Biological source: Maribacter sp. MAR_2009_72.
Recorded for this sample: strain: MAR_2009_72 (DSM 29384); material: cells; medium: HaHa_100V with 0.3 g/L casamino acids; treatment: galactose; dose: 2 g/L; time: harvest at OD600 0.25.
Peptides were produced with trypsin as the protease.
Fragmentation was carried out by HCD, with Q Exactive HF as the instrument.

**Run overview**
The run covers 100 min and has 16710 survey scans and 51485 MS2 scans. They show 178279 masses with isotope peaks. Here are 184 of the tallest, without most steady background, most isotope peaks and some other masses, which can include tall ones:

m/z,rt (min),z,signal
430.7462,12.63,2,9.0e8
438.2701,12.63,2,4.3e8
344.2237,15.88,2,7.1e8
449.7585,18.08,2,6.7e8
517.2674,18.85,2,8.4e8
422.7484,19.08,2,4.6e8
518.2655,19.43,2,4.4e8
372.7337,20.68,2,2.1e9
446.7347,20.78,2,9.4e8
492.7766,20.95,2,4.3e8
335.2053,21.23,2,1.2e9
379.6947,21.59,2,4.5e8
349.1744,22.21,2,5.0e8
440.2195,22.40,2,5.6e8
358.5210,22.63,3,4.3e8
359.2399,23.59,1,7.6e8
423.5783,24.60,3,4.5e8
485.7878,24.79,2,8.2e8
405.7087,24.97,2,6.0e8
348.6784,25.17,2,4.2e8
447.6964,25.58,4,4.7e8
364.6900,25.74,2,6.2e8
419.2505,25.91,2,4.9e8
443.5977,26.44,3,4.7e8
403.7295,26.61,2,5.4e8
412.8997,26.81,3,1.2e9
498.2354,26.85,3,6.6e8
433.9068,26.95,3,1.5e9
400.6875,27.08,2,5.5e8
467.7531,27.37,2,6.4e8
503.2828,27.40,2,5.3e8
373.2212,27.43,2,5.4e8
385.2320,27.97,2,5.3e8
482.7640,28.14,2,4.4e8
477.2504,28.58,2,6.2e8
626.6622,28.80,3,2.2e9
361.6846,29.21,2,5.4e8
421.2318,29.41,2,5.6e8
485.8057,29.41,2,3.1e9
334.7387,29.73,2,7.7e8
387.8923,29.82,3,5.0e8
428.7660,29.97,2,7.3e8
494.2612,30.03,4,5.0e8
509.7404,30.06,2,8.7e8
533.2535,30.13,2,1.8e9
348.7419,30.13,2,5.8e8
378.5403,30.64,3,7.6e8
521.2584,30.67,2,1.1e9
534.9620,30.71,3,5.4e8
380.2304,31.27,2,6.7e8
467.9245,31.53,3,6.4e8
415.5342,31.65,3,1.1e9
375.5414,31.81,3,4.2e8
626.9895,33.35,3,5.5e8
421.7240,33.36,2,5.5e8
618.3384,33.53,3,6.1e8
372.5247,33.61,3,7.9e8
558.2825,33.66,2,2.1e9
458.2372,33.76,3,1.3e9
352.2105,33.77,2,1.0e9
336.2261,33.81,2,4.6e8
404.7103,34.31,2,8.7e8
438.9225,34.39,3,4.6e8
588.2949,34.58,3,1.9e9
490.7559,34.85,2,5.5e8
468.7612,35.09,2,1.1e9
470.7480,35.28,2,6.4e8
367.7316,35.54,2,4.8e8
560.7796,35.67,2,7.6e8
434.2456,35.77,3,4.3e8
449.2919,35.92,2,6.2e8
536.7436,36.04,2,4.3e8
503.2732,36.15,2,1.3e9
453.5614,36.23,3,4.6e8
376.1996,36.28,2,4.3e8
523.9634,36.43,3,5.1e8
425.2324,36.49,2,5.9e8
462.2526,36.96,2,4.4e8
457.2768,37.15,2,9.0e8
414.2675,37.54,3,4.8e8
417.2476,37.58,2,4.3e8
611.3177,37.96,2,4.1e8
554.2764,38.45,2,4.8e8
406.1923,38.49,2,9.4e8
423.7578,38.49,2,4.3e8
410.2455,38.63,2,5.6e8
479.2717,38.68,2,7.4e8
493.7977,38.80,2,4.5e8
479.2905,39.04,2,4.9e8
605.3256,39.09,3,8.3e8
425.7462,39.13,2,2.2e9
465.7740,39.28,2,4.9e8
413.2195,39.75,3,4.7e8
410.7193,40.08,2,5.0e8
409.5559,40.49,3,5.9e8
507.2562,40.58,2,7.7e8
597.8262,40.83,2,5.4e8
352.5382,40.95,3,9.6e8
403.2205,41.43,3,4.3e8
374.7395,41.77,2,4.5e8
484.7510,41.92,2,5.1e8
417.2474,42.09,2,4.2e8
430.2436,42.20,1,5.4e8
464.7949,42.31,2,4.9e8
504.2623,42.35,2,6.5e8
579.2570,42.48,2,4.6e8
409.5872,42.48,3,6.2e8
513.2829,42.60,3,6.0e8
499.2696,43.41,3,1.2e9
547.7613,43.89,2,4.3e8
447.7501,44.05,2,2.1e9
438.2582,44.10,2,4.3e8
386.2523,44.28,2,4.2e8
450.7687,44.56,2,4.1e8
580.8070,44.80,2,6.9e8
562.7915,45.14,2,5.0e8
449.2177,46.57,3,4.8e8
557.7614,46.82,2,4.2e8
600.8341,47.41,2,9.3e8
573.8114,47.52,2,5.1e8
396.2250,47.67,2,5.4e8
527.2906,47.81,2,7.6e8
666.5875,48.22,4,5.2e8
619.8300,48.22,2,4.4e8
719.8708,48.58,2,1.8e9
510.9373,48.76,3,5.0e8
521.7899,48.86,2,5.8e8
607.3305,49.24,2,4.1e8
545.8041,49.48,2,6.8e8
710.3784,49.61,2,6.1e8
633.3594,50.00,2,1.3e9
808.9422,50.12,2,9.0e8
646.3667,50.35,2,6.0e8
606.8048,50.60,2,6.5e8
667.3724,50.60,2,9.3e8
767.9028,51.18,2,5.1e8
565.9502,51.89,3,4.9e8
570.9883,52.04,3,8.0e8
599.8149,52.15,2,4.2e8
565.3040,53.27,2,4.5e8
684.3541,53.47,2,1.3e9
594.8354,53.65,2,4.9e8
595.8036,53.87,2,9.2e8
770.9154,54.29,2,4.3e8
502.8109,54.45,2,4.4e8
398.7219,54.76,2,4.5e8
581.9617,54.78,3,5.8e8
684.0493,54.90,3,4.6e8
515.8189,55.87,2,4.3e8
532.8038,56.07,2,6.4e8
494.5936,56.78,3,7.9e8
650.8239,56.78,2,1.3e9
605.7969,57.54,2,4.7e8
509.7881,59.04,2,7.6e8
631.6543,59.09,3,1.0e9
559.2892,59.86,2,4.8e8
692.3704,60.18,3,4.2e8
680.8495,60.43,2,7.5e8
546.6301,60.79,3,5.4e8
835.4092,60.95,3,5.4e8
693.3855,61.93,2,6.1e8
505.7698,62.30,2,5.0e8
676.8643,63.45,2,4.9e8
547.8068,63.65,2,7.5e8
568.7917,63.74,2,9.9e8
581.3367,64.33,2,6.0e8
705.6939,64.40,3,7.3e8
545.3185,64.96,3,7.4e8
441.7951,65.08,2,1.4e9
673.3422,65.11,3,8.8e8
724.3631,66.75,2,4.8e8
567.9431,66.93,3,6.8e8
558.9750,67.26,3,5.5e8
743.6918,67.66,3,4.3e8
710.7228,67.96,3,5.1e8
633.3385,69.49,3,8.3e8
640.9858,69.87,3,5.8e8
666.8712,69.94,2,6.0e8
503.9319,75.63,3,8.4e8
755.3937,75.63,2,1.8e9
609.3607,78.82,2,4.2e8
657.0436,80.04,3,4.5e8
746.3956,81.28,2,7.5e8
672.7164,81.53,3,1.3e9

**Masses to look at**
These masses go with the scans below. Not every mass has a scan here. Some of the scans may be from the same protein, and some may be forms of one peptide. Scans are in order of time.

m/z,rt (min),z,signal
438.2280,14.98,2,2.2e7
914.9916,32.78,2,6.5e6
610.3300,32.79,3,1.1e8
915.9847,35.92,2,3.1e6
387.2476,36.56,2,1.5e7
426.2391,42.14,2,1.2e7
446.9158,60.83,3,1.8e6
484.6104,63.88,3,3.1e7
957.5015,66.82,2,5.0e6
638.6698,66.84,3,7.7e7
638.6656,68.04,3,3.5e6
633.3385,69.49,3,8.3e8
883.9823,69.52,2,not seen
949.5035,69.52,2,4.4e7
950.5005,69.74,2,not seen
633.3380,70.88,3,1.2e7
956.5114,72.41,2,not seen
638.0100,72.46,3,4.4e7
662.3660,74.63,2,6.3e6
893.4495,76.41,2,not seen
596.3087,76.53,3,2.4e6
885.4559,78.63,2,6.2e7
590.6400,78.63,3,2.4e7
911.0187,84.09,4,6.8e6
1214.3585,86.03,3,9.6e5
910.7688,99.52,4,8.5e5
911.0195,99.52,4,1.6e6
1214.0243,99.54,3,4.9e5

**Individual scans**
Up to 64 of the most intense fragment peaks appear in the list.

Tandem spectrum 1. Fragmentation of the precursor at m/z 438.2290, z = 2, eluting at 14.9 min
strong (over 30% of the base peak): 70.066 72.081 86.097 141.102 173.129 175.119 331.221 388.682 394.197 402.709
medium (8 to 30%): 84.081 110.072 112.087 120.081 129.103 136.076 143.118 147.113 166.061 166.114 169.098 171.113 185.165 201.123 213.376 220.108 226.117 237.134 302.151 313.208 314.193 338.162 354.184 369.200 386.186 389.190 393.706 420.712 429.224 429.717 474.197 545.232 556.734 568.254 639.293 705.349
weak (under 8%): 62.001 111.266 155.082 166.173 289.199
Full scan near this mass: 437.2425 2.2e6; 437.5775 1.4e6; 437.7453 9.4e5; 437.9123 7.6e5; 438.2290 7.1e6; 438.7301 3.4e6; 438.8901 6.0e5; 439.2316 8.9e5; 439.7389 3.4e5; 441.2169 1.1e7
Proposed sequence: APGFGDRR
ID confidence: 70%
Close rivals: none of these [30%]
Source protein: Chaperonin GroEL (groEL, A0ABY0TZC6, Maribacter dokdonensis), if the peptide is right
Fragment matches: 70.066 immonium P; 112.087 immonium R-NH3; 120.081 immonium F; 141.102 a2; 155.082 internal PG; 169.098 b2; 175.119 y1; 226.117 b3; 302.151 internal PGF; 313.208 y2-H2O; 314.193 y2-NH3; 331.221 y2; 354.184 y6++; 393.706 y7-H2O++; 394.197 y7-NH3++; 402.709 y7++; 429.224 prec-H2O++; 429.717 prec-NH3++; 474.197 internal PGFGD; 545.232 b6

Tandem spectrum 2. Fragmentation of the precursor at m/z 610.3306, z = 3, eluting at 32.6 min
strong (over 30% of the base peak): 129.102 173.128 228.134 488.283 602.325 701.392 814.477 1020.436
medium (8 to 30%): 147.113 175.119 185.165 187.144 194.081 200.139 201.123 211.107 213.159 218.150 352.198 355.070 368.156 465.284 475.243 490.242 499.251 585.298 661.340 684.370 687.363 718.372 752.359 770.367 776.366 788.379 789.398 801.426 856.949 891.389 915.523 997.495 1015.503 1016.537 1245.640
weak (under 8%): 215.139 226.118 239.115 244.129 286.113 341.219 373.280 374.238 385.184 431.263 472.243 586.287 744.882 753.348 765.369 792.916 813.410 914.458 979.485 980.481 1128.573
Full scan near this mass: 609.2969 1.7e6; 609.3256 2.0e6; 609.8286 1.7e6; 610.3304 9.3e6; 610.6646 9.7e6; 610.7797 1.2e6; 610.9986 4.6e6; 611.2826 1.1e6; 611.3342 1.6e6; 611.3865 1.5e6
Proposed sequence: VQIDKDNTTIVNGGGVAK
ID confidence: 99%
Close rivals: none in contention
Source protein: Chaperonin GroEL (groEL, A0ABY0TZC6, Maribacter dokdonensis)
Fragment matches: 129.102 y1-H2O; 147.113 y1; 185.165 internal IV-CO; 187.144 internal TI-CO; 200.139 a2; 201.123 y2-NH3; 211.107 b2-NH3; 213.159 internal IV; 215.139 internal TI; 218.150 y2; 228.134 b2; 244.129 internal DK; 286.113 internal NGGG; 341.219 b3; 374.238 y4; 431.263 y5; 472.243 internal IDKD; 488.283 y6; 499.251 b9-H2O++; 585.298 y7-NH3; 602.325 y7; 684.370 y8-NH3; 687.363 y14++; 701.392 y8; 744.882 y15++; 792.916 y16-NH3++; 801.426 y16++; 813.410 b7; 814.477 y9; 856.949 y17-NH3++; 914.458 b8; 915.523 y10; 997.495 b9-H2O; 1015.503 b9; 1245.640 y13

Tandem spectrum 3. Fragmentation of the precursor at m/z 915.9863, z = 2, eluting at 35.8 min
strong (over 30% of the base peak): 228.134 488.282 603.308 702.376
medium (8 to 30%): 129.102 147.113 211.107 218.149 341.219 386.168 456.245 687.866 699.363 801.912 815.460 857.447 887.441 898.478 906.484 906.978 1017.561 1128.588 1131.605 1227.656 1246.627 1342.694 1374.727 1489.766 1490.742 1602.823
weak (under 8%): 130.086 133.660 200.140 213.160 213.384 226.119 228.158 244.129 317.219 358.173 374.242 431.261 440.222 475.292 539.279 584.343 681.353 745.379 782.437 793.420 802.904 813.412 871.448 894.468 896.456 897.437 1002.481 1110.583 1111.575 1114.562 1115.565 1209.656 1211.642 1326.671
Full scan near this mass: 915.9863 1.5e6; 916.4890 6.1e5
Proposed sequence: VQIDKDNTTIVN(+0.98)GGGVAK selected as M+1
ID confidence: 90%
Close rivals: none in contention
Source protein: Chaperonin GroEL (groEL, A0ABY0TZC6, Maribacter dokdonensis)
Fragment matches: 129.102 y1-H2O; 130.086 y1-NH3; 147.113 y1; 200.140 a2; 211.107 b2-NH3; 213.160 internal IV; 218.149 y2; 228.134 b2; 244.129 internal DK; 317.219 y3; 341.219 b3; 358.173 internal KDN; 374.242 y4; 431.261 y5; 456.245 b4; 488.282 y6; 584.343 b5; 603.308 y7; 681.353 b6-H2O; 687.866 y14++; 699.363 b6; 702.376 y8; 745.379 y15++; 801.912 y16++; 813.412 b7; 815.460 y9; 857.447 y17-NH3++; 896.456 b8-H2O; 897.437 b8-NH3; 906.484 prec-H2O++; 906.978 prec-NH3++; 1017.561 y11; 1110.583 b10-H2O; 1111.575 b10-NH3; 1114.562 y12-NH3; 1115.565 y12-NH3 13C; 1128.588 b10; 1131.605 y12; 1209.656 b11-H2O; 1227.656 b11; 1246.627 y13; 1342.694 b12; 1374.727 y14; 1489.766 y15; 1602.823 y16

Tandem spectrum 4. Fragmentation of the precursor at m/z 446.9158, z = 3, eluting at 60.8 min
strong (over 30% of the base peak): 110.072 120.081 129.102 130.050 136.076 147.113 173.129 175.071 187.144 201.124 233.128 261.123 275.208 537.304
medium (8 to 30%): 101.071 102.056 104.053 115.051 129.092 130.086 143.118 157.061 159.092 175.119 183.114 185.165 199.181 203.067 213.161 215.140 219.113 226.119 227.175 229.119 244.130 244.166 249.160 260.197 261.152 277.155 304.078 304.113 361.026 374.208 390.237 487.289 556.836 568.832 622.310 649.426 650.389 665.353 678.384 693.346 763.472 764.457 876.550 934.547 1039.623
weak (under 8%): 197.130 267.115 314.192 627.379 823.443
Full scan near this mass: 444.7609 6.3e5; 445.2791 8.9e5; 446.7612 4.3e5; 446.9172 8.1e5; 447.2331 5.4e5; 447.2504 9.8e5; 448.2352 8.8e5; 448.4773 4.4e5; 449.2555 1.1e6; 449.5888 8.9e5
Proposed sequence: DSPYILLFDKK
ID confidence: 99%
Close rivals: none in contention
Source protein: Chaperonin GroEL (groEL, A0ABY0TZC6, Maribacter dokdonensis)
Fragment matches: 120.081 immonium F; 129.102 y1-H2O; 130.086 y1-NH3; 136.076 immonium Y; 147.113 y1; 175.071 a2; 203.067 b2; 275.208 y2; 374.208 internal PYI; 390.237 y3; 487.289 internal PYIL; 537.304 y4; 568.832 y9++; 650.389 y5; 763.472 y6; 876.550 y7; 1039.623 y8

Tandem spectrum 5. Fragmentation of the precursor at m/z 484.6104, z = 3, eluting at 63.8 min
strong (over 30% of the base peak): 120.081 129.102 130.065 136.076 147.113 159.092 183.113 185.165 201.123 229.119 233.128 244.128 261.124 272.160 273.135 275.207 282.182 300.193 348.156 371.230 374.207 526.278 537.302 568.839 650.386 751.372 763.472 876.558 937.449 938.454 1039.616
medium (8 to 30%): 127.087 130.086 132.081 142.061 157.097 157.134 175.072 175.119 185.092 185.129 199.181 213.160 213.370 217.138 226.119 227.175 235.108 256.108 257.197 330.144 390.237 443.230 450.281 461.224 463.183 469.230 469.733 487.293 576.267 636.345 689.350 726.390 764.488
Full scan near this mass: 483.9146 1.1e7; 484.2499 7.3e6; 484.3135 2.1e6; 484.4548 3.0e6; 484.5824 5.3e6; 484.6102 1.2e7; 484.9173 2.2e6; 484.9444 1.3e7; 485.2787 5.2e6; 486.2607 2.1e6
Compared with scan 4, this peptide measures about 113.08 Da heavier. Recurring here: that scan's y2, y3, y4, y5, y6, y7, y8 and y9++.
Proposed sequence: LDSPYILLFDKK
ID confidence: 99%
Close rivals: none in contention
Source protein: Chaperonin GroEL (groEL, A0ABY0TZC6, Maribacter dokdonensis)
Fragment matches: 120.081 immonium F; 129.102 y1-H2O; 130.086 y1-NH3; 136.076 immonium Y; 147.113 y1; 201.123 a2; 229.119 b2; 257.197 y2-H2O; 275.207 y2; 330.144 internal SPY-H2O; 348.156 internal SPY; 374.207 internal PYI; 390.237 y3; 463.183 internal DSPY; 487.293 internal PYIL; 537.302 y4; 568.839 y9++; 576.267 b5; 650.386 y5; 689.350 b6; 763.472 y6; 876.558 y7; 1039.616 y8

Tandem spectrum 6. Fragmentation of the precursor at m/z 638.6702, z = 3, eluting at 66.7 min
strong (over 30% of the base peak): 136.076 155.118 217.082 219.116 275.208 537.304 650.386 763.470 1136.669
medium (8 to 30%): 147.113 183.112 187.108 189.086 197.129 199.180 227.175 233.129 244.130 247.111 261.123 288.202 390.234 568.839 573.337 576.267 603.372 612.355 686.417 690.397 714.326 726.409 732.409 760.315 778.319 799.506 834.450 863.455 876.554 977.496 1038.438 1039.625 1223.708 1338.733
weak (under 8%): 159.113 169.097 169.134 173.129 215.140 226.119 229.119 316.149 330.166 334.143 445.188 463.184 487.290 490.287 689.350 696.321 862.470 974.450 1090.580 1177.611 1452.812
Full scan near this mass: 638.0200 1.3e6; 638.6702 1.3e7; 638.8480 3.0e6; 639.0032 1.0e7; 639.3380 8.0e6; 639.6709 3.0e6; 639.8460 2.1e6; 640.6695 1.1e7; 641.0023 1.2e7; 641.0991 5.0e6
Relative to scan 5, the neutral mass is about 462.18 Da heavier. Shared peaks include scan 5's y2, y3, y4, y5, y6, y7, y8 and y9++. Moved by the same mass: scan 5's b5 to 1038.438 (b9 here).
Proposed sequence: M(+15.99)VSELDSPYILLFDKK
ID confidence: 99%
Close rivals: none in contention
Source protein: Chaperonin GroEL (groEL, A0ABY0TZC6, Maribacter dokdonensis)
Fragment matches: 136.076 immonium Y; 147.113 y1; 183.112 b2-CH4SO; 187.108 y3-NH3++; 189.086 internal SE-CO; 199.180 internal IL-CO; 217.082 internal SE; 219.116 a2; 227.175 internal IL; 229.119 internal LD; 233.129 internal PY-CO; 244.130 internal DK; 247.111 b2; 261.123 internal PY; 275.208 y2; 316.149 internal VSE; 330.166 internal SEL; 334.143 b3; 390.234 y3; 463.184 b4; 487.290 internal PYIL; 537.304 y4; 568.839 y9++; 576.267 b5; 612.355 y10++; 650.386 y5; 714.326 b7-CH4SO; 726.409 y12++; 760.315 b7-H2O; 763.470 y6; 834.450 y14++; 876.554 y7; 974.450 b9-CH4SO; 1038.438 b9; 1039.625 y8; 1136.669 y9; 1223.708 y10; 1338.733 y11

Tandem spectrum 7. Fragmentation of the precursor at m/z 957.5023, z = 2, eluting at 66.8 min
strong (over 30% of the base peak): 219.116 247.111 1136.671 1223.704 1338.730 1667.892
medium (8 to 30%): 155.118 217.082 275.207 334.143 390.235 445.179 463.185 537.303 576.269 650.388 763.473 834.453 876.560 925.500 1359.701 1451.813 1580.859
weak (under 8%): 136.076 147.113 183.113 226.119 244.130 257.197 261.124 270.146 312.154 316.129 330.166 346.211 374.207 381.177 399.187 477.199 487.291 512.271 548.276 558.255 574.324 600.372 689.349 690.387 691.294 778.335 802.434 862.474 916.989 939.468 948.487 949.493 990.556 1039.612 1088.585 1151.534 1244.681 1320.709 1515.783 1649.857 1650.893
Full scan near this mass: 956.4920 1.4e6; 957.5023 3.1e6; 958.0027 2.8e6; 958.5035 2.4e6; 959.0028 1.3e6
The same neutral mass as scan 6, in a different charge state and at about the same time. Recurring here: scan 6's y5, y6, y7, y8, y9, y10, y11 and y14++.
Proposed sequence: M(+15.99)VSELDSPYILLFDKK
ID confidence: 99%
Close rivals: none in contention
Source protein: Chaperonin GroEL (groEL, A0ABY0TZC6, Maribacter dokdonensis)
Fragment matches: 136.076 immonium Y; 147.113 y1; 183.113 b2-CH4SO; 217.082 internal SE; 219.116 a2; 244.130 internal DK; 247.111 b2; 257.197 y2-H2O; 261.124 internal PY; 270.146 b3-CH4SO; 275.207 y2; 312.154 internal SEL-H2O; 316.129 b3-H2O; 330.166 internal SEL; 334.143 b3; 374.207 internal PYI; 390.235 y3; 399.187 b4-CH4SO; 445.179 b4-H2O; 463.185 b4; 487.291 internal PYIL; 512.271 b5-CH4SO; 537.303 y4; 548.276 a5; 558.255 b5-H2O; 576.269 b5; 600.372 internal PYILL; 650.388 y5; 691.294 b6; 763.473 y6; 778.335 b7; 834.453 y14++; 876.560 y7; 925.500 prec-CH4SO++; 948.487 prec-H2O++; 1039.612 y8; 1136.671 y9; 1151.534 b10; 1223.704 y10; 1320.709 y11-H2O; 1338.730 y11; 1451.813 y12; 1580.859 y13; 1667.892 y14

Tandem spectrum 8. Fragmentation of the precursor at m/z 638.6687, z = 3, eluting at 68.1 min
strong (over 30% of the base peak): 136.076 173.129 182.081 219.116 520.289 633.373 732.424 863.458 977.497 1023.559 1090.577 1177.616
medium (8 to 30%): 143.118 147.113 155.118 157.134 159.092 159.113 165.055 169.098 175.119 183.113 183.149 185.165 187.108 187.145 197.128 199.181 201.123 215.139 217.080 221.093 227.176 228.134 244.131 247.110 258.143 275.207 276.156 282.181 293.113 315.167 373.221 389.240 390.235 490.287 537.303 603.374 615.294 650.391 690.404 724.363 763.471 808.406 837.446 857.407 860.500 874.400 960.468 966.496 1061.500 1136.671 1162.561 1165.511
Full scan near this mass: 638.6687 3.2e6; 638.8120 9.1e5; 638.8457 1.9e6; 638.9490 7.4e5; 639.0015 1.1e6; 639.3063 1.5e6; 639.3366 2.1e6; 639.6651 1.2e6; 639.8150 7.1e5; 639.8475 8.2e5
The same precursor as scan 6. The peaks in common include that scan's b2, y1, y2, y3, y4, y5, y6 and y9.
Proposed sequence: M(+15.99)VSELDSPYILLFDKK
ID confidence: 99%
Close rivals: none in contention
Source protein: Chaperonin GroEL (groEL, A0ABY0TZC6, Maribacter dokdonensis)
Fragment matches: 136.076 immonium Y; 147.113 y1; 183.113 b2-CH4SO; 187.108 y3-NH3++; 219.116 a2; 247.110 b2; 275.207 y2; 390.235 y3; 537.303 y4; 650.391 y5; 763.471 y6; 1136.671 y9

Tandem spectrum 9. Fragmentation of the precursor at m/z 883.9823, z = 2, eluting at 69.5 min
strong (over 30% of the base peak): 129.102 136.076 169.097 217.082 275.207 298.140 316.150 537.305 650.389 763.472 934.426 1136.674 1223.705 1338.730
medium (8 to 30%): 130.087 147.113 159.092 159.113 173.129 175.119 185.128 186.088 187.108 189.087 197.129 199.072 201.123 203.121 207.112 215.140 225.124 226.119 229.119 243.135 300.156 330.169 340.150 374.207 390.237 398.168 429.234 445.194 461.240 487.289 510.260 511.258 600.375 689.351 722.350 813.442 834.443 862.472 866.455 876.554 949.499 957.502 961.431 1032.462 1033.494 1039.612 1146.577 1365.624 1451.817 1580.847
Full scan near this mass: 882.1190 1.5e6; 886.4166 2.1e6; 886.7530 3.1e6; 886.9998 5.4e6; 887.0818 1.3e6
Against scan 5, the neutral mass is about 315.14 Da heavier. Shared peaks include scan 5's y1, y2, y3, y4, y5, y6, y7 and y8.
Proposed sequence: VSELDSPYILLFDKK
ID confidence: 99%
Close rivals: none in contention
Source protein: Chaperonin GroEL (groEL, A0ABY0TZC6, Maribacter dokdonensis)
Fragment matches: 129.102 y1-H2O; 130.087 y1-NH3; 136.076 immonium Y; 147.113 y1; 159.113 a2; 169.097 b2-H2O; 187.108 b2; 189.087 internal SE-CO; 199.072 internal SE-H2O; 201.123 internal LD-CO; 215.140 internal EL-CO; 217.082 internal SE; 225.124 internal EL-H2O; 229.119 internal LD; 243.135 internal EL; 275.207 y2; 298.140 b3-H2O; 316.150 b3; 330.169 internal SEL; 374.207 internal PYI; 390.237 y3; 429.234 b4; 445.194 internal SELD; 461.240 internal SPYI; 487.289 internal PYIL; 537.305 y4; 600.375 internal PYILL; 650.389 y5; 763.472 y6; 834.443 y14++; 876.554 y7; 1039.612 y8; 1136.674 y9; 1223.705 y10; 1338.730 y11; 1451.817 y12; 1580.847 y13

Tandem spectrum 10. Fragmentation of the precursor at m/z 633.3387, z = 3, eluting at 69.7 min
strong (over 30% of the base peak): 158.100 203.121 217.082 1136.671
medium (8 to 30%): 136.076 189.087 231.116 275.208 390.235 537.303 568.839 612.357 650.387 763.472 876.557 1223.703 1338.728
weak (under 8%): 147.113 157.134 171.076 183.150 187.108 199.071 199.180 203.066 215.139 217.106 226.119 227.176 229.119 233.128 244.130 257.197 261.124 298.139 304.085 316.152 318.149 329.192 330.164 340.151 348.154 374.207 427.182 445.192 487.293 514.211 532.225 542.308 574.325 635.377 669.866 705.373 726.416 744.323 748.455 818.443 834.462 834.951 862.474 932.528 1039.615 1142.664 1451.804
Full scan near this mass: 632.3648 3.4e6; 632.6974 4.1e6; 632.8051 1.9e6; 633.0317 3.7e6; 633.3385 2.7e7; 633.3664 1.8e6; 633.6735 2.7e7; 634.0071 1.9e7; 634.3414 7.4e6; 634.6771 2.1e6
Compared with scan 8, the neutral mass is about 15.99 Da lighter. The peaks in common include that scan's y1, y2, y3, y4, y5, y6 and y9. Moved by the same mass: that scan's b2 to 231.116.
Proposed sequence: MVSELDSPYILLFDKK
ID confidence: 99%
Close rivals: none in contention
Source protein: Chaperonin GroEL (groEL, A0ABY0TZC6, Maribacter dokdonensis)
Fragment matches: 136.076 immonium Y; 147.113 y1; 187.108 y3-NH3++; 189.087 internal SE-CO; 199.071 internal SE-H2O; 199.180 internal IL-CO; 203.066 internal DS; 203.121 a2; 217.082 internal SE; 227.176 internal IL; 229.119 internal LD; 231.116 b2; 233.128 internal PY-CO; 244.130 internal DK; 257.197 y2-H2O; 261.124 internal PY; 275.208 y2; 298.139 internal VSE-H2O; 316.152 internal VSE; 318.149 b3; 330.164 internal SEL; 348.154 internal SPY; 374.207 internal PYI; 390.235 y3; 445.192 internal SELD; 487.293 internal PYIL; 537.303 y4; 568.839 y9++; 612.357 y10++; 650.387 y5; 669.866 y11++; 726.416 y12++; 744.323 b7-H2O; 763.472 y6; 876.557 y7; 1039.615 y8; 1136.671 y9; 1223.703 y10; 1338.728 y11; 1451.804 y12

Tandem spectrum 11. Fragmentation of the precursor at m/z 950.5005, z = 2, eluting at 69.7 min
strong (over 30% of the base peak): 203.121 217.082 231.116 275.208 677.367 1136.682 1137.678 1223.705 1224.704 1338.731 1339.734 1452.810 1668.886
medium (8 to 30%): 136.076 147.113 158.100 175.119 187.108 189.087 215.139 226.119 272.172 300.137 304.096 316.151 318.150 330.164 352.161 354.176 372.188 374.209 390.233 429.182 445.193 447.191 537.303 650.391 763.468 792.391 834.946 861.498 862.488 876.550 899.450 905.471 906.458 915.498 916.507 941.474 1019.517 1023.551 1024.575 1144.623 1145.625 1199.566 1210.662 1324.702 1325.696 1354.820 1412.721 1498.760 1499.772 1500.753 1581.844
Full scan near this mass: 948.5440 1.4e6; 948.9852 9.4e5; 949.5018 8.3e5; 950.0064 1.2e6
Proposed sequence: MVSELDSPYILLFDKK selected as M+2
ID confidence: 99%
Close rivals: none in contention
Source protein: Chaperonin GroEL (groEL, A0ABY0TZC6, Maribacter dokdonensis)
Fragment matches: 136.076 immonium Y; 147.113 y1; 203.121 a2; 231.116 b2; 275.208 y2; 300.137 b3-H2O; 316.151 internal VSE; 318.150 b3; 330.164 internal SEL; 374.209 internal PYI; 390.233 y3; 429.182 b4-H2O; 445.193 internal SELD; 447.191 b4; 537.303 y4; 650.391 y5; 763.468 y6; 876.550 y7; 1136.682 y9; 1137.678 y9 13C; 1223.705 y10; 1224.704 y10 13C; 1338.731 y11; 1339.734 y11 13C

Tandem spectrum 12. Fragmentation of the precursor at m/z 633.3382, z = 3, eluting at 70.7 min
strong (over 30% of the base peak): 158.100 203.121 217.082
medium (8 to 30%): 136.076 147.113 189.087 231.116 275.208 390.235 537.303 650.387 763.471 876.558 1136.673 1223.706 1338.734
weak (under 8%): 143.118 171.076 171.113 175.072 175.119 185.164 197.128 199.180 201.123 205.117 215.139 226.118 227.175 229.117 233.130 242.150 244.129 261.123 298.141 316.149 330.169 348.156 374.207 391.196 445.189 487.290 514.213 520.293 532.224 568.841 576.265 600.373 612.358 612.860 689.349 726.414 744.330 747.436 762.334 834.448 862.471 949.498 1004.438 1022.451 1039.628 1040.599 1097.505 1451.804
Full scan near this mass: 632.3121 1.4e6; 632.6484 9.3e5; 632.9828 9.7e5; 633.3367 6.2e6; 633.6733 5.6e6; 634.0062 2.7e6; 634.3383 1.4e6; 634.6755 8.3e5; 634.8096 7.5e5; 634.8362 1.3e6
The same precursor as scan 10. The peaks in common include that scan's y8, y9, y9++, y10, y10++, y11, y12 and y12++.
Proposed sequence: MVSELDSPYILLFDKK
ID confidence: 99%
Close rivals: none in contention
Source protein: Chaperonin GroEL (groEL, A0ABY0TZC6, Maribacter dokdonensis)
Fragment matches: 136.076 immonium Y; 147.113 y1; 189.087 internal SE-CO; 199.180 internal IL-CO; 201.123 internal LD-CO; 203.121 a2; 217.082 internal SE; 227.175 internal IL; 229.117 internal LD; 231.116 b2; 233.130 internal PY-CO; 244.129 internal DK; 261.123 internal PY; 275.208 y2; 298.141 internal VSE-H2O; 316.149 internal VSE; 330.169 internal SEL; 348.156 internal SPY; 374.207 internal PYI; 390.235 y3; 391.196 internal FDK; 487.290 internal PYIL; 537.303 y4; 568.841 y9++; 600.373 internal PYILL; 612.358 y10++; 612.860 y10++ 13C; 650.387 y5; 726.414 y12++; 744.330 b7-H2O; 762.334 b7; 763.471 y6; 834.448 y14++; 876.558 y7; 949.498 prec++; 1004.438 b9-H2O; 1022.451 b9; 1039.628 y8; 1136.673 y9; 1223.706 y10; 1338.734 y11; 1451.804 y12

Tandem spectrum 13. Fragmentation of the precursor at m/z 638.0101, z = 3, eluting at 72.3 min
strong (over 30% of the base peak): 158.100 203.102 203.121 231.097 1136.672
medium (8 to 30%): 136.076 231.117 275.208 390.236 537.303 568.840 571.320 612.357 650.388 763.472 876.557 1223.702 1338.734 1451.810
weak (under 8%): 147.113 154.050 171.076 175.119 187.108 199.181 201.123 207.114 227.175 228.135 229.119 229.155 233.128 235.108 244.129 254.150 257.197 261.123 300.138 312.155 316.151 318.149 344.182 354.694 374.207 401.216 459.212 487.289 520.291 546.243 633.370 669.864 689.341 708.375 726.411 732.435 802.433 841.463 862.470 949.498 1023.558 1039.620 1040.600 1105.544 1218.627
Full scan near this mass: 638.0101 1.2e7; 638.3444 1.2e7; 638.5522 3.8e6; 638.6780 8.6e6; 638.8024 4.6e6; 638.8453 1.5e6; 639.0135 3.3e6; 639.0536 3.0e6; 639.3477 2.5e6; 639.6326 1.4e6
Against scan 10, this peptide measures about 14.01 Da heavier. Recurring here: that scan's y9, y9++, y10, y10++, y11, y11++, y12 and y12++.
Proposed sequence: MVSE(+14.02)LDSPYILLFDKK
ID confidence: 90%
Close rivals: none in contention
Source protein: Chaperonin GroEL (groEL, A0ABY0TZC6, Maribacter dokdonensis)
Fragment matches: 136.076 immonium Y; 147.113 y1; 187.108 y3-NH3++; 199.181 internal IL-CO; 201.123 internal LD-CO; 203.102 internal SE(+14.02)-CO; 203.121 a2; 227.175 internal IL; 229.119 internal LD; 231.097 internal SE(+14.02); 231.117 b2; 233.128 internal PY-CO; 244.129 internal DK; 257.197 y2-H2O; 261.123 internal PY; 275.208 y2; 300.138 b3-H2O; 316.151 internal LDS; 318.149 b3; 344.182 internal SE(+14.02)L; 374.207 internal PYI; 390.236 y3; 459.212 internal SE(+14.02)LD; 487.289 internal PYIL; 537.303 y4; 568.840 y9++; 612.357 y10++; 650.388 y5; 669.864 y11++; 726.411 y12++; 763.472 y6; 841.463 y14++; 876.557 y7; 1039.620 y8; 1136.672 y9; 1223.702 y10; 1338.734 y11; 1451.810 y12

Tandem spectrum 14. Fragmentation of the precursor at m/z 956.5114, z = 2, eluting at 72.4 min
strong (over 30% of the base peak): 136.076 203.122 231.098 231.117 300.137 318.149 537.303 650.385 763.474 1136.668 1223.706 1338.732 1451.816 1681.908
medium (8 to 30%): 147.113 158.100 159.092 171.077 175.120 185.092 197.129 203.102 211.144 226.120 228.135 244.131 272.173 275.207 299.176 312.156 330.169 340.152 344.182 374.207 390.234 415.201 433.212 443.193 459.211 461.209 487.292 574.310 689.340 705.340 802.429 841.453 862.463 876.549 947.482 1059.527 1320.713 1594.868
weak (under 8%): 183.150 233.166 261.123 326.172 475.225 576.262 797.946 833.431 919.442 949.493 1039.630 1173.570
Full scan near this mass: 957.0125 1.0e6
The same neutral mass as scan 13, in a different charge state and at about the same time. Shared peaks include that scan's y6, y7, y8, y9, y10, y11, y12 and y14++.
Proposed sequence: MVSE(+14.02)LDSPYILLFDKK
ID confidence: 90%
Close rivals: none in contention
Source protein: Chaperonin GroEL (groEL, A0ABY0TZC6, Maribacter dokdonensis)
Fragment matches: 136.076 immonium Y; 147.113 y1; 185.092 internal SP; 203.102 internal SE(+14.02)-CO; 203.122 a2; 231.098 internal SE(+14.02); 231.117 b2; 244.131 internal DK; 261.123 internal PY; 275.207 y2; 300.137 b3-H2O; 312.156 internal VSE(+14.02)-H2O; 318.149 b3; 326.172 internal SE(+14.02)L-H2O; 330.169 internal VSE(+14.02); 344.182 internal SE(+14.02)L; 374.207 internal PYI; 390.234 y3; 433.212 a4; 443.193 b4-H2O; 459.211 internal SE(+14.02)LD; 461.209 b4; 487.292 internal PYIL; 537.303 y4; 650.385 y5; 763.474 y6; 797.946 y13++; 841.453 y14++; 876.549 y7; 1039.630 y8; 1136.668 y9; 1223.706 y10; 1320.713 y11-H2O; 1338.732 y11; 1451.816 y12; 1594.868 y13; 1681.908 y14

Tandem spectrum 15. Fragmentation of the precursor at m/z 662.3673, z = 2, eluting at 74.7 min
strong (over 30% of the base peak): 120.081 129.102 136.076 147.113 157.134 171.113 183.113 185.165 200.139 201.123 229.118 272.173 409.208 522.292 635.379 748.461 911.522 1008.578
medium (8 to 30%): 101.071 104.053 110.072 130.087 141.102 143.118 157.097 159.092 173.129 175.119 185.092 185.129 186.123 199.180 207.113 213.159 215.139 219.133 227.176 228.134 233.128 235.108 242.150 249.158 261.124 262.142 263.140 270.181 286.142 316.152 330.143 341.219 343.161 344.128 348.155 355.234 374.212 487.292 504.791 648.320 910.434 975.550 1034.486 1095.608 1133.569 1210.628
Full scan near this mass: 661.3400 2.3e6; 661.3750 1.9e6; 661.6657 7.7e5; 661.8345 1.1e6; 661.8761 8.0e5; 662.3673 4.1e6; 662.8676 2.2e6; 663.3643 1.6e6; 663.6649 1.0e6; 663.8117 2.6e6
Compared with scan 5, this peptide measures about 128.09 Da lighter. The peaks in common include scan 5's b2 and y1. Shifted by that mass: scan 5's y3 to 262.142 (y2 here), y4 to 409.208 (y3 here), y5 to 522.292 (y4 here), y6 to 635.379 (y5 here), y7 to 748.461 (y6 here).
Proposed sequence: LDSPYILLFDK
ID confidence: 99%
Close rivals: none in contention
Source protein: Chaperonin GroEL (groEL, A0ABY0TZC6, Maribacter dokdonensis)
Fragment matches: 120.081 immonium F; 129.102 y1-H2O; 130.087 y1-NH3; 136.076 immonium Y; 147.113 y1; 157.097 internal SP-CO; 185.092 internal SP; 199.180 internal IL-CO; 201.123 a2; 227.176 internal IL; 229.118 b2; 233.128 internal PY-CO; 261.124 internal PY; 262.142 y2; 316.152 b3; 330.143 internal SPY-H2O; 348.155 internal SPY; 409.208 y3; 487.292 internal PYIL; 504.791 y8++; 522.292 y4; 635.379 y5; 748.461 y6; 911.522 y7; 1008.578 y8; 1095.608 y9; 1210.628 y10

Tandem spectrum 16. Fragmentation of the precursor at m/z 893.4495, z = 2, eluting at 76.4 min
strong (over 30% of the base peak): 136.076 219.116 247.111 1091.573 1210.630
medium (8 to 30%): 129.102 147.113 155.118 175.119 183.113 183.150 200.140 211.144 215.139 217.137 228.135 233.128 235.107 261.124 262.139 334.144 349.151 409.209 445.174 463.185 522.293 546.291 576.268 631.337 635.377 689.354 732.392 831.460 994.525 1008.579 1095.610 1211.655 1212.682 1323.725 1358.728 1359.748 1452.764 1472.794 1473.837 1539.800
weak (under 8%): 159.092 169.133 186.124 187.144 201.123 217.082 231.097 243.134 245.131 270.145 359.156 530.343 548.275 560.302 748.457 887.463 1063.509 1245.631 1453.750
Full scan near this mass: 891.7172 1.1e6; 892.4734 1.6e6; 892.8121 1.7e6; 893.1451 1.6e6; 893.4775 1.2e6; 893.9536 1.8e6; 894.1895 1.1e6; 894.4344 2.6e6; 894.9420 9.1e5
Compared with scan 8, this peptide measures about 128.10 Da lighter. Shared peaks include scan 8's b2 and y1. Moved by the same mass: that scan's y3 to 262.139 (y2 here), y4 to 409.209 (y3 here), y5 to 522.293 (y4 here), y6 to 635.377 (y5 here), y9 to 1008.579 (y8 here).
Proposed sequence: M(+15.99)VSELDSPYILLFDK
ID confidence: 99%
Close rivals: none in contention
Source protein: Chaperonin GroEL (groEL, A0ABY0TZC6, Maribacter dokdonensis)
Fragment matches: 129.102 y1-H2O; 136.076 immonium Y; 147.113 y1; 183.113 b2-CH4SO; 215.139 internal EL-CO; 217.082 internal SE; 219.116 a2; 233.128 internal PY-CO; 243.134 internal EL; 247.111 b2; 261.124 internal PY; 262.139 y2; 270.145 b3-CH4SO; 334.144 b3; 409.209 y3; 445.174 b4-H2O; 463.185 b4; 522.293 y4; 548.275 a5; 576.268 b5; 635.377 y5; 748.457 y6; 1008.579 y8; 1095.610 y9; 1210.630 y10; 1323.725 y11; 1452.764 y12; 1539.800 y13

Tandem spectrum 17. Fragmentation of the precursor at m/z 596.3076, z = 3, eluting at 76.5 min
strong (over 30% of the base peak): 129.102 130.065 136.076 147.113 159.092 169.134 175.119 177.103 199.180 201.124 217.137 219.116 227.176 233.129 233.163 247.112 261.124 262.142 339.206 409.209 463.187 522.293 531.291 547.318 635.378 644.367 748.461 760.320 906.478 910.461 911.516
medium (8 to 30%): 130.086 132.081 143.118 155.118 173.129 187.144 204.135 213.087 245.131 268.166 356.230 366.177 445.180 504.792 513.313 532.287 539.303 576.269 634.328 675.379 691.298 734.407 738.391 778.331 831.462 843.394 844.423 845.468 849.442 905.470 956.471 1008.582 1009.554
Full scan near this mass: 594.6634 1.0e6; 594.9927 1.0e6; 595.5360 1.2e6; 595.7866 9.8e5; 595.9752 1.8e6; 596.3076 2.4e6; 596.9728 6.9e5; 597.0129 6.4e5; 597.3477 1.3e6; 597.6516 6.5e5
Proposed sequence: M(+15.99)VSELDSPYILLFDK selected as M+1
ID confidence: 99%
Close rivals: none in contention
Source protein: Chaperonin GroEL (groEL, A0ABY0TZC6, Maribacter dokdonensis)
Fragment matches: 129.102 y1-H2O; 130.086 y1-NH3; 136.076 immonium Y; 147.113 y1; 219.116 a2; 247.112 b2; 262.142 y2; 409.209 y3; 445.180 b4-H2O; 463.187 b4; 504.792 y8++; 522.293 y4; 539.303 y9-H2O++; 576.269 b5; 635.378 y5; 691.298 b6; 748.461 y6; 760.320 b7-H2O; 778.331 b7; 1008.582 y8

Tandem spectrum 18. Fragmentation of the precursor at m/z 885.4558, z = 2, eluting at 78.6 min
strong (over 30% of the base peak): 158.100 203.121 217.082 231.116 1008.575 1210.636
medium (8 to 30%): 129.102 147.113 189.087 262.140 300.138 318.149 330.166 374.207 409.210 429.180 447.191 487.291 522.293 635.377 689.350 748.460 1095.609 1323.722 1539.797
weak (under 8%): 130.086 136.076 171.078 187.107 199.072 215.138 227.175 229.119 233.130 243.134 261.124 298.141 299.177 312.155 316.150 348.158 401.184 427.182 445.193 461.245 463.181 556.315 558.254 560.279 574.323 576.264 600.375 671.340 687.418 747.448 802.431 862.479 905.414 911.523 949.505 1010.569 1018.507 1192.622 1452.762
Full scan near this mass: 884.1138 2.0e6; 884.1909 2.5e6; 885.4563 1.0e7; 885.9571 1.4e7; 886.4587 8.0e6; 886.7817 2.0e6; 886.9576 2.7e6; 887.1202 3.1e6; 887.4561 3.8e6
Relative to scan 16, the neutral mass is about 15.99 Da lighter. Recurring here: that scan's y5, y6, y8, y9, y10, y11, y12 and y13. Shifted by that mass: scan 16's b2 to 231.116, b3 to 318.149, b4 to 447.191, b5 to 560.279.
Proposed sequence: MVSELDSPYILLFDK
ID confidence: 99%
Close rivals: none in contention
Source protein: Chaperonin GroEL (groEL, A0ABY0TZC6, Maribacter dokdonensis)
Fragment matches: 129.102 y1-H2O; 130.086 y1-NH3; 136.076 immonium Y; 147.113 y1; 187.107 internal VS; 189.087 internal SE-CO; 199.072 internal SE-H2O; 203.121 a2; 215.138 internal EL-CO; 217.082 internal SE; 227.175 internal IL; 229.119 internal LD; 231.116 b2; 233.130 internal PY-CO; 243.134 internal EL; 261.124 internal PY; 262.140 y2; 298.141 internal VSE-H2O; 300.138 b3-H2O; 312.155 internal SEL-H2O; 316.150 internal VSE; 318.149 b3; 330.166 internal SEL; 348.158 internal SPY; 374.207 internal PYI; 409.210 y3; 429.180 b4-H2O; 445.193 internal SELD; 447.191 b4; 463.181 internal DSPY; 487.291 internal PYIL; 522.293 y4; 560.279 b5; 600.375 internal PYILL; 635.377 y5; 747.448 internal PYILLF; 748.460 y6; 911.523 y7; 1008.575 y8; 1095.609 y9; 1192.622 y10-H2O; 1210.636 y10; 1323.722 y11; 1452.762 y12; 1539.797 y13

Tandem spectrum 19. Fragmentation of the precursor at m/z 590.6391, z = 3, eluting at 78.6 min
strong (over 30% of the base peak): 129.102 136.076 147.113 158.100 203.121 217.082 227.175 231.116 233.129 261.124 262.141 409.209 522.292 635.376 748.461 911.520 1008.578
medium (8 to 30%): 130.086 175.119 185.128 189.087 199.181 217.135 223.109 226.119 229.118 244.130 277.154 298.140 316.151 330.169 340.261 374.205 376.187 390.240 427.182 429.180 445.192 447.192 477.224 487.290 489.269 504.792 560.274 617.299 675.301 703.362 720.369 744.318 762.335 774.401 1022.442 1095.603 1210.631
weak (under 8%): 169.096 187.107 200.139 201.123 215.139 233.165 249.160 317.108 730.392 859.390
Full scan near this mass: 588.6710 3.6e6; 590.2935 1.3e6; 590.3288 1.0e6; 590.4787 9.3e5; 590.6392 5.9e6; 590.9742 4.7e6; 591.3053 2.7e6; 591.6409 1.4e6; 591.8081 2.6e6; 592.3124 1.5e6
The same neutral mass as scan 18, in a different charge state and at about the same time. The peaks in common include that scan's y3, y4, y5, y6, y7, y8, y9 and y10.
Proposed sequence: MVSELDSPYILLFDK
ID confidence: 99%
Close rivals: none in contention
Source protein: Chaperonin GroEL (groEL, A0ABY0TZC6, Maribacter dokdonensis)
Fragment matches: 129.102 y1-H2O; 130.086 y1-NH3; 136.076 immonium Y; 147.113 y1; 169.096 internal VS-H2O; 187.107 internal VS; 189.087 internal SE-CO; 199.181 internal IL-CO; 201.123 internal LD-CO; 203.121 a2; 217.082 internal SE; 227.175 internal IL; 229.118 internal LD; 231.116 b2; 233.129 internal PY-CO; 244.130 y2-H2O; 249.160 internal YI-CO; 261.124 internal PY; 262.141 y2; 277.154 internal YI; 298.140 internal VSE-H2O; 316.151 internal VSE; 340.261 internal ILL; 374.205 internal PYI; 376.187 internal LFD; 390.240 internal YIL; 409.209 y3; 429.180 b4-H2O; 445.192 internal SELD; 447.192 b4; 487.290 internal PYIL; 489.269 internal LLFD; 504.792 y8++; 522.292 y4; 560.274 b5; 635.376 y5; 675.301 b6; 744.318 b7-H2O; 748.461 y6; 762.335 b7; 859.390 b8; 911.520 y7; 1008.578 y8; 1022.442 b9; 1095.603 y9; 1210.631 y10

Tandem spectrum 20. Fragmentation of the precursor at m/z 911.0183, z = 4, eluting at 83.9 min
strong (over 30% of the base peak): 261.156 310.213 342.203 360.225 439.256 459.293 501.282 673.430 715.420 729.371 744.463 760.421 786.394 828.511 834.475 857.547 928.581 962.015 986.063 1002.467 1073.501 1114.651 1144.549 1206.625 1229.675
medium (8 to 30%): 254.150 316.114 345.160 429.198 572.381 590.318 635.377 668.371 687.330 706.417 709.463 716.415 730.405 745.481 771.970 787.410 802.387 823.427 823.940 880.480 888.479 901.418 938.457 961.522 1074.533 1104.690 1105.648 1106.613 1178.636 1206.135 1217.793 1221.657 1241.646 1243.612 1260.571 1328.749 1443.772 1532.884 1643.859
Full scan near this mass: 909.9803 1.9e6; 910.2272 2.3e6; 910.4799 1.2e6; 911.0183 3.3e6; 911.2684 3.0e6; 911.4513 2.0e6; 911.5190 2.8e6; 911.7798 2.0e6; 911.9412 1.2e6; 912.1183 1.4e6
Proposed sequence: DLLPVLEPVAQSGKPLLIIAEDVDGEALATLVVNK selected as M+1
ID confidence: 90%
Close rivals: none in contention
Source protein: Chaperonin GroEL (groEL, A0ABY0TZC6, Maribacter dokdonensis)
Fragment matches: 261.156 y2; 310.213 internal LPV; 316.114 internal AED; 342.203 b3; 360.225 y3; 429.198 internal IAED; 439.256 b4; 459.293 y4; 572.381 y5; 635.377 internal PVLEPV; 673.430 y6; 744.463 y7; 857.547 y8; 928.581 y9; 1114.651 y11; 1229.675 y12; 1328.749 y13; 1443.772 y14; 1643.859 y16

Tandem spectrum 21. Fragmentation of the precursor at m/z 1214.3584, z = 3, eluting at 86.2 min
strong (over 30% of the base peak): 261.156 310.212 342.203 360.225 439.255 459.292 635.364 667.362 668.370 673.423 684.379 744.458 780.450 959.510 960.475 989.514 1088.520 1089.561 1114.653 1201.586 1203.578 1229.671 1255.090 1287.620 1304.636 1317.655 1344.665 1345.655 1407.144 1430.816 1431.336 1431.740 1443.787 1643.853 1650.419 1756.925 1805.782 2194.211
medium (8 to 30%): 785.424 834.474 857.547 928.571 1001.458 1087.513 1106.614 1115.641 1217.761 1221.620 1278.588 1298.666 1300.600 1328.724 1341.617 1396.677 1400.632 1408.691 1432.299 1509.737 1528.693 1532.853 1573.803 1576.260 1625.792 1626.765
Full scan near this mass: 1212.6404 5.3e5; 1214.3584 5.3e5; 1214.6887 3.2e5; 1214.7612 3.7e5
Proposed sequence: DLLPVLEPVAQSGKPLLIIAEDVDGEALATLVVNK selected as M+1
ID confidence: 85%
Close rivals: none of these [15%]
Source protein: Chaperonin GroEL (groEL, A0ABY0TZC6, Maribacter dokdonensis)
Fragment matches: 261.156 y2; 310.212 internal LPV; 342.203 b3; 360.225 y3; 439.255 b4; 459.292 y4; 673.423 y6; 744.458 y7; 780.450 b7; 857.547 y8; 928.571 y9; 1114.653 y11; 1229.671 y12; 1328.724 y13; 1430.816 y28++; 1443.787 y14; 1643.853 y16; 1756.925 y17

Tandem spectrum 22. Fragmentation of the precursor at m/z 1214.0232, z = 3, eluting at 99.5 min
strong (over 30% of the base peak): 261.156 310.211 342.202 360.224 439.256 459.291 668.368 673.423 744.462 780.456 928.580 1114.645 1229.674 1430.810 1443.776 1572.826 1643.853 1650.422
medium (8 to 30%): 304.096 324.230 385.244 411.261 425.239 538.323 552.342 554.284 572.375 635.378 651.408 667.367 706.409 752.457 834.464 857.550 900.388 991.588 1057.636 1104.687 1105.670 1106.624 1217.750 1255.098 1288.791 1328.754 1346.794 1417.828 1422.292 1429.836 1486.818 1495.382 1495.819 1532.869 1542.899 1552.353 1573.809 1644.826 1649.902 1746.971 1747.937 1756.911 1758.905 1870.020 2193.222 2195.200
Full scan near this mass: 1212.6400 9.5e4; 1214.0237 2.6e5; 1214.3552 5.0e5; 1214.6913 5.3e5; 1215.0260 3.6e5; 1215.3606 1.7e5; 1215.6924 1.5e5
Proposed sequence: DLLPVLEPVAQSGKPLLIIAEDVDGEALATLVVNK
ID confidence: 99%
Close rivals: none in contention
Source protein: Chaperonin GroEL (groEL, A0ABY0TZC6, Maribacter dokdonensis)
Fragment matches: 261.156 y2; 310.211 internal LPV; 324.230 internal LLP; 342.202 b3; 360.224 y3; 385.244 internal ATLV; 411.261 a4; 439.256 b4; 459.291 y4; 538.323 b5; 572.375 y5; 635.378 internal PVLEPV; 651.408 b6; 673.423 y6; 744.462 y7; 752.457 a7; 780.456 b7; 857.550 y8; 928.580 y9; 1057.636 y10; 1114.645 y11; 1229.674 y12; 1328.754 y13; 1422.292 y28-NH3++; 1430.810 y28++; 1443.776 y14; 1486.818 y29-NH3++; 1572.826 y15; 1643.853 y16; 1756.911 y17; 1870.020 y18; 2193.222 y21

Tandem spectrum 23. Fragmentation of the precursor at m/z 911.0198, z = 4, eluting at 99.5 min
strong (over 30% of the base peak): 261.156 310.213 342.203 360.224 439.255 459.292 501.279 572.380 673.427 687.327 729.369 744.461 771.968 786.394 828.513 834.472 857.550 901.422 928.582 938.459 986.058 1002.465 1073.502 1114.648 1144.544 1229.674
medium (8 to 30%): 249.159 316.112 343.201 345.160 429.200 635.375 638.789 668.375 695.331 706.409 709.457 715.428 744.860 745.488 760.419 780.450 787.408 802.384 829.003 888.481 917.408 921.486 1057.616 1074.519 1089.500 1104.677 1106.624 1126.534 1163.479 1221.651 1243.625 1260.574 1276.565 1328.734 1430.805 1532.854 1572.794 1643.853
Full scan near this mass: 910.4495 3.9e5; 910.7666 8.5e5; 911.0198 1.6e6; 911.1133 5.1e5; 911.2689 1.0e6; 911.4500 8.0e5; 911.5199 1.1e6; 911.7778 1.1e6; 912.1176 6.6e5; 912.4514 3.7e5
Proposed sequence: DLLPVLEPVAQSGKPLLIIAEDVDGEALATLVVNK selected as M+1
ID confidence: 98%
Close rivals: none in contention
Source protein: Chaperonin GroEL (groEL, A0ABY0TZC6, Maribacter dokdonensis)
Fragment matches: 261.156 y2; 310.213 internal LPV; 316.112 internal AED; 342.203 b3; 343.201 y3-NH3; 360.224 y3; 429.200 internal IAED; 439.255 b4; 459.292 y4; 572.380 y5; 635.375 internal PVLEPV; 673.427 y6; 744.461 y7; 780.450 b7; 857.550 y8; 928.582 y9; 1057.616 y10; 1114.648 y11; 1229.674 y12; 1328.734 y13; 1430.805 y28++; 1572.794 y15; 1643.853 y16

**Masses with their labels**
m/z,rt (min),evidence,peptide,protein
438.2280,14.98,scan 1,APGFGDRR (uncertain),"groEL, if the peptide is right"
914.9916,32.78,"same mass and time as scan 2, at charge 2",VQIDKDNTTIVNGGGVAK,groEL
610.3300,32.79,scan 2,VQIDKDNTTIVNGGGVAK,groEL
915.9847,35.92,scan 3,VQIDKDNTTIVN(+0.98)GGGVAK selected as M+1,groEL
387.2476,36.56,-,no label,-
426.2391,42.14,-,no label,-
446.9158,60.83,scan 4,DSPYILLFDKK,groEL
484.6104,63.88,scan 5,LDSPYILLFDKK,groEL
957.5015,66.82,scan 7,M(+15.99)VSELDSPYILLFDKK,groEL
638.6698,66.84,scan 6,M(+15.99)VSELDSPYILLFDKK,groEL
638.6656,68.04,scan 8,M(+15.99)VSELDSPYILLFDKK,groEL
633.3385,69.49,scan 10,MVSELDSPYILLFDKK,groEL
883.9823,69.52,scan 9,VSELDSPYILLFDKK,groEL
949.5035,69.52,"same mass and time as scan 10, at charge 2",MVSELDSPYILLFDKK,groEL
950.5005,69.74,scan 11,MVSELDSPYILLFDKK selected as M+2,groEL
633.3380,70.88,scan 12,MVSELDSPYILLFDKK,groEL
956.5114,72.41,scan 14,MVSE(+14.02)LDSPYILLFDKK,groEL
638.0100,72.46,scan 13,MVSE(+14.02)LDSPYILLFDKK,groEL
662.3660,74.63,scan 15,LDSPYILLFDK,groEL
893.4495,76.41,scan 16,M(+15.99)VSELDSPYILLFDK,groEL
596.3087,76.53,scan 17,M(+15.99)VSELDSPYILLFDK selected as M+1,groEL
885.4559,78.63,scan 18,MVSELDSPYILLFDK,groEL
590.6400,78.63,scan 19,MVSELDSPYILLFDK,groEL
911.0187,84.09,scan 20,DLLPVLEPVAQSGKPLLIIAEDVDGEALATLVVNK selected as M+1,groEL
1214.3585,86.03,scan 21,DLLPVLEPVAQSGKPLLIIAEDVDGEALATLVVNK selected as M+1,groEL
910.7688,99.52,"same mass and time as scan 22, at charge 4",DLLPVLEPVAQSGKPLLIIAEDVDGEALATLVVNK,groEL
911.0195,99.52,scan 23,DLLPVLEPVAQSGKPLLIIAEDVDGEALATLVVNK selected as M+1,groEL
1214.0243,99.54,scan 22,DLLPVLEPVAQSGKPLLIIAEDVDGEALATLVVNK,groEL

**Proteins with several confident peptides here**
- Scans 2, 3, 4, 5, 6, 7, 8, 9, 10, 11, 12, 13, 14, 15, 16, 17, 18, 19, 20, 21, 22 and 23: 8 peptides of Chaperonin GroEL (groEL, A0ABY0TZC6, Maribacter dokdonensis). These scans cover residues 211-226, 232-266 and 323-340 of its 544 residues. Scan 1 may belong here too.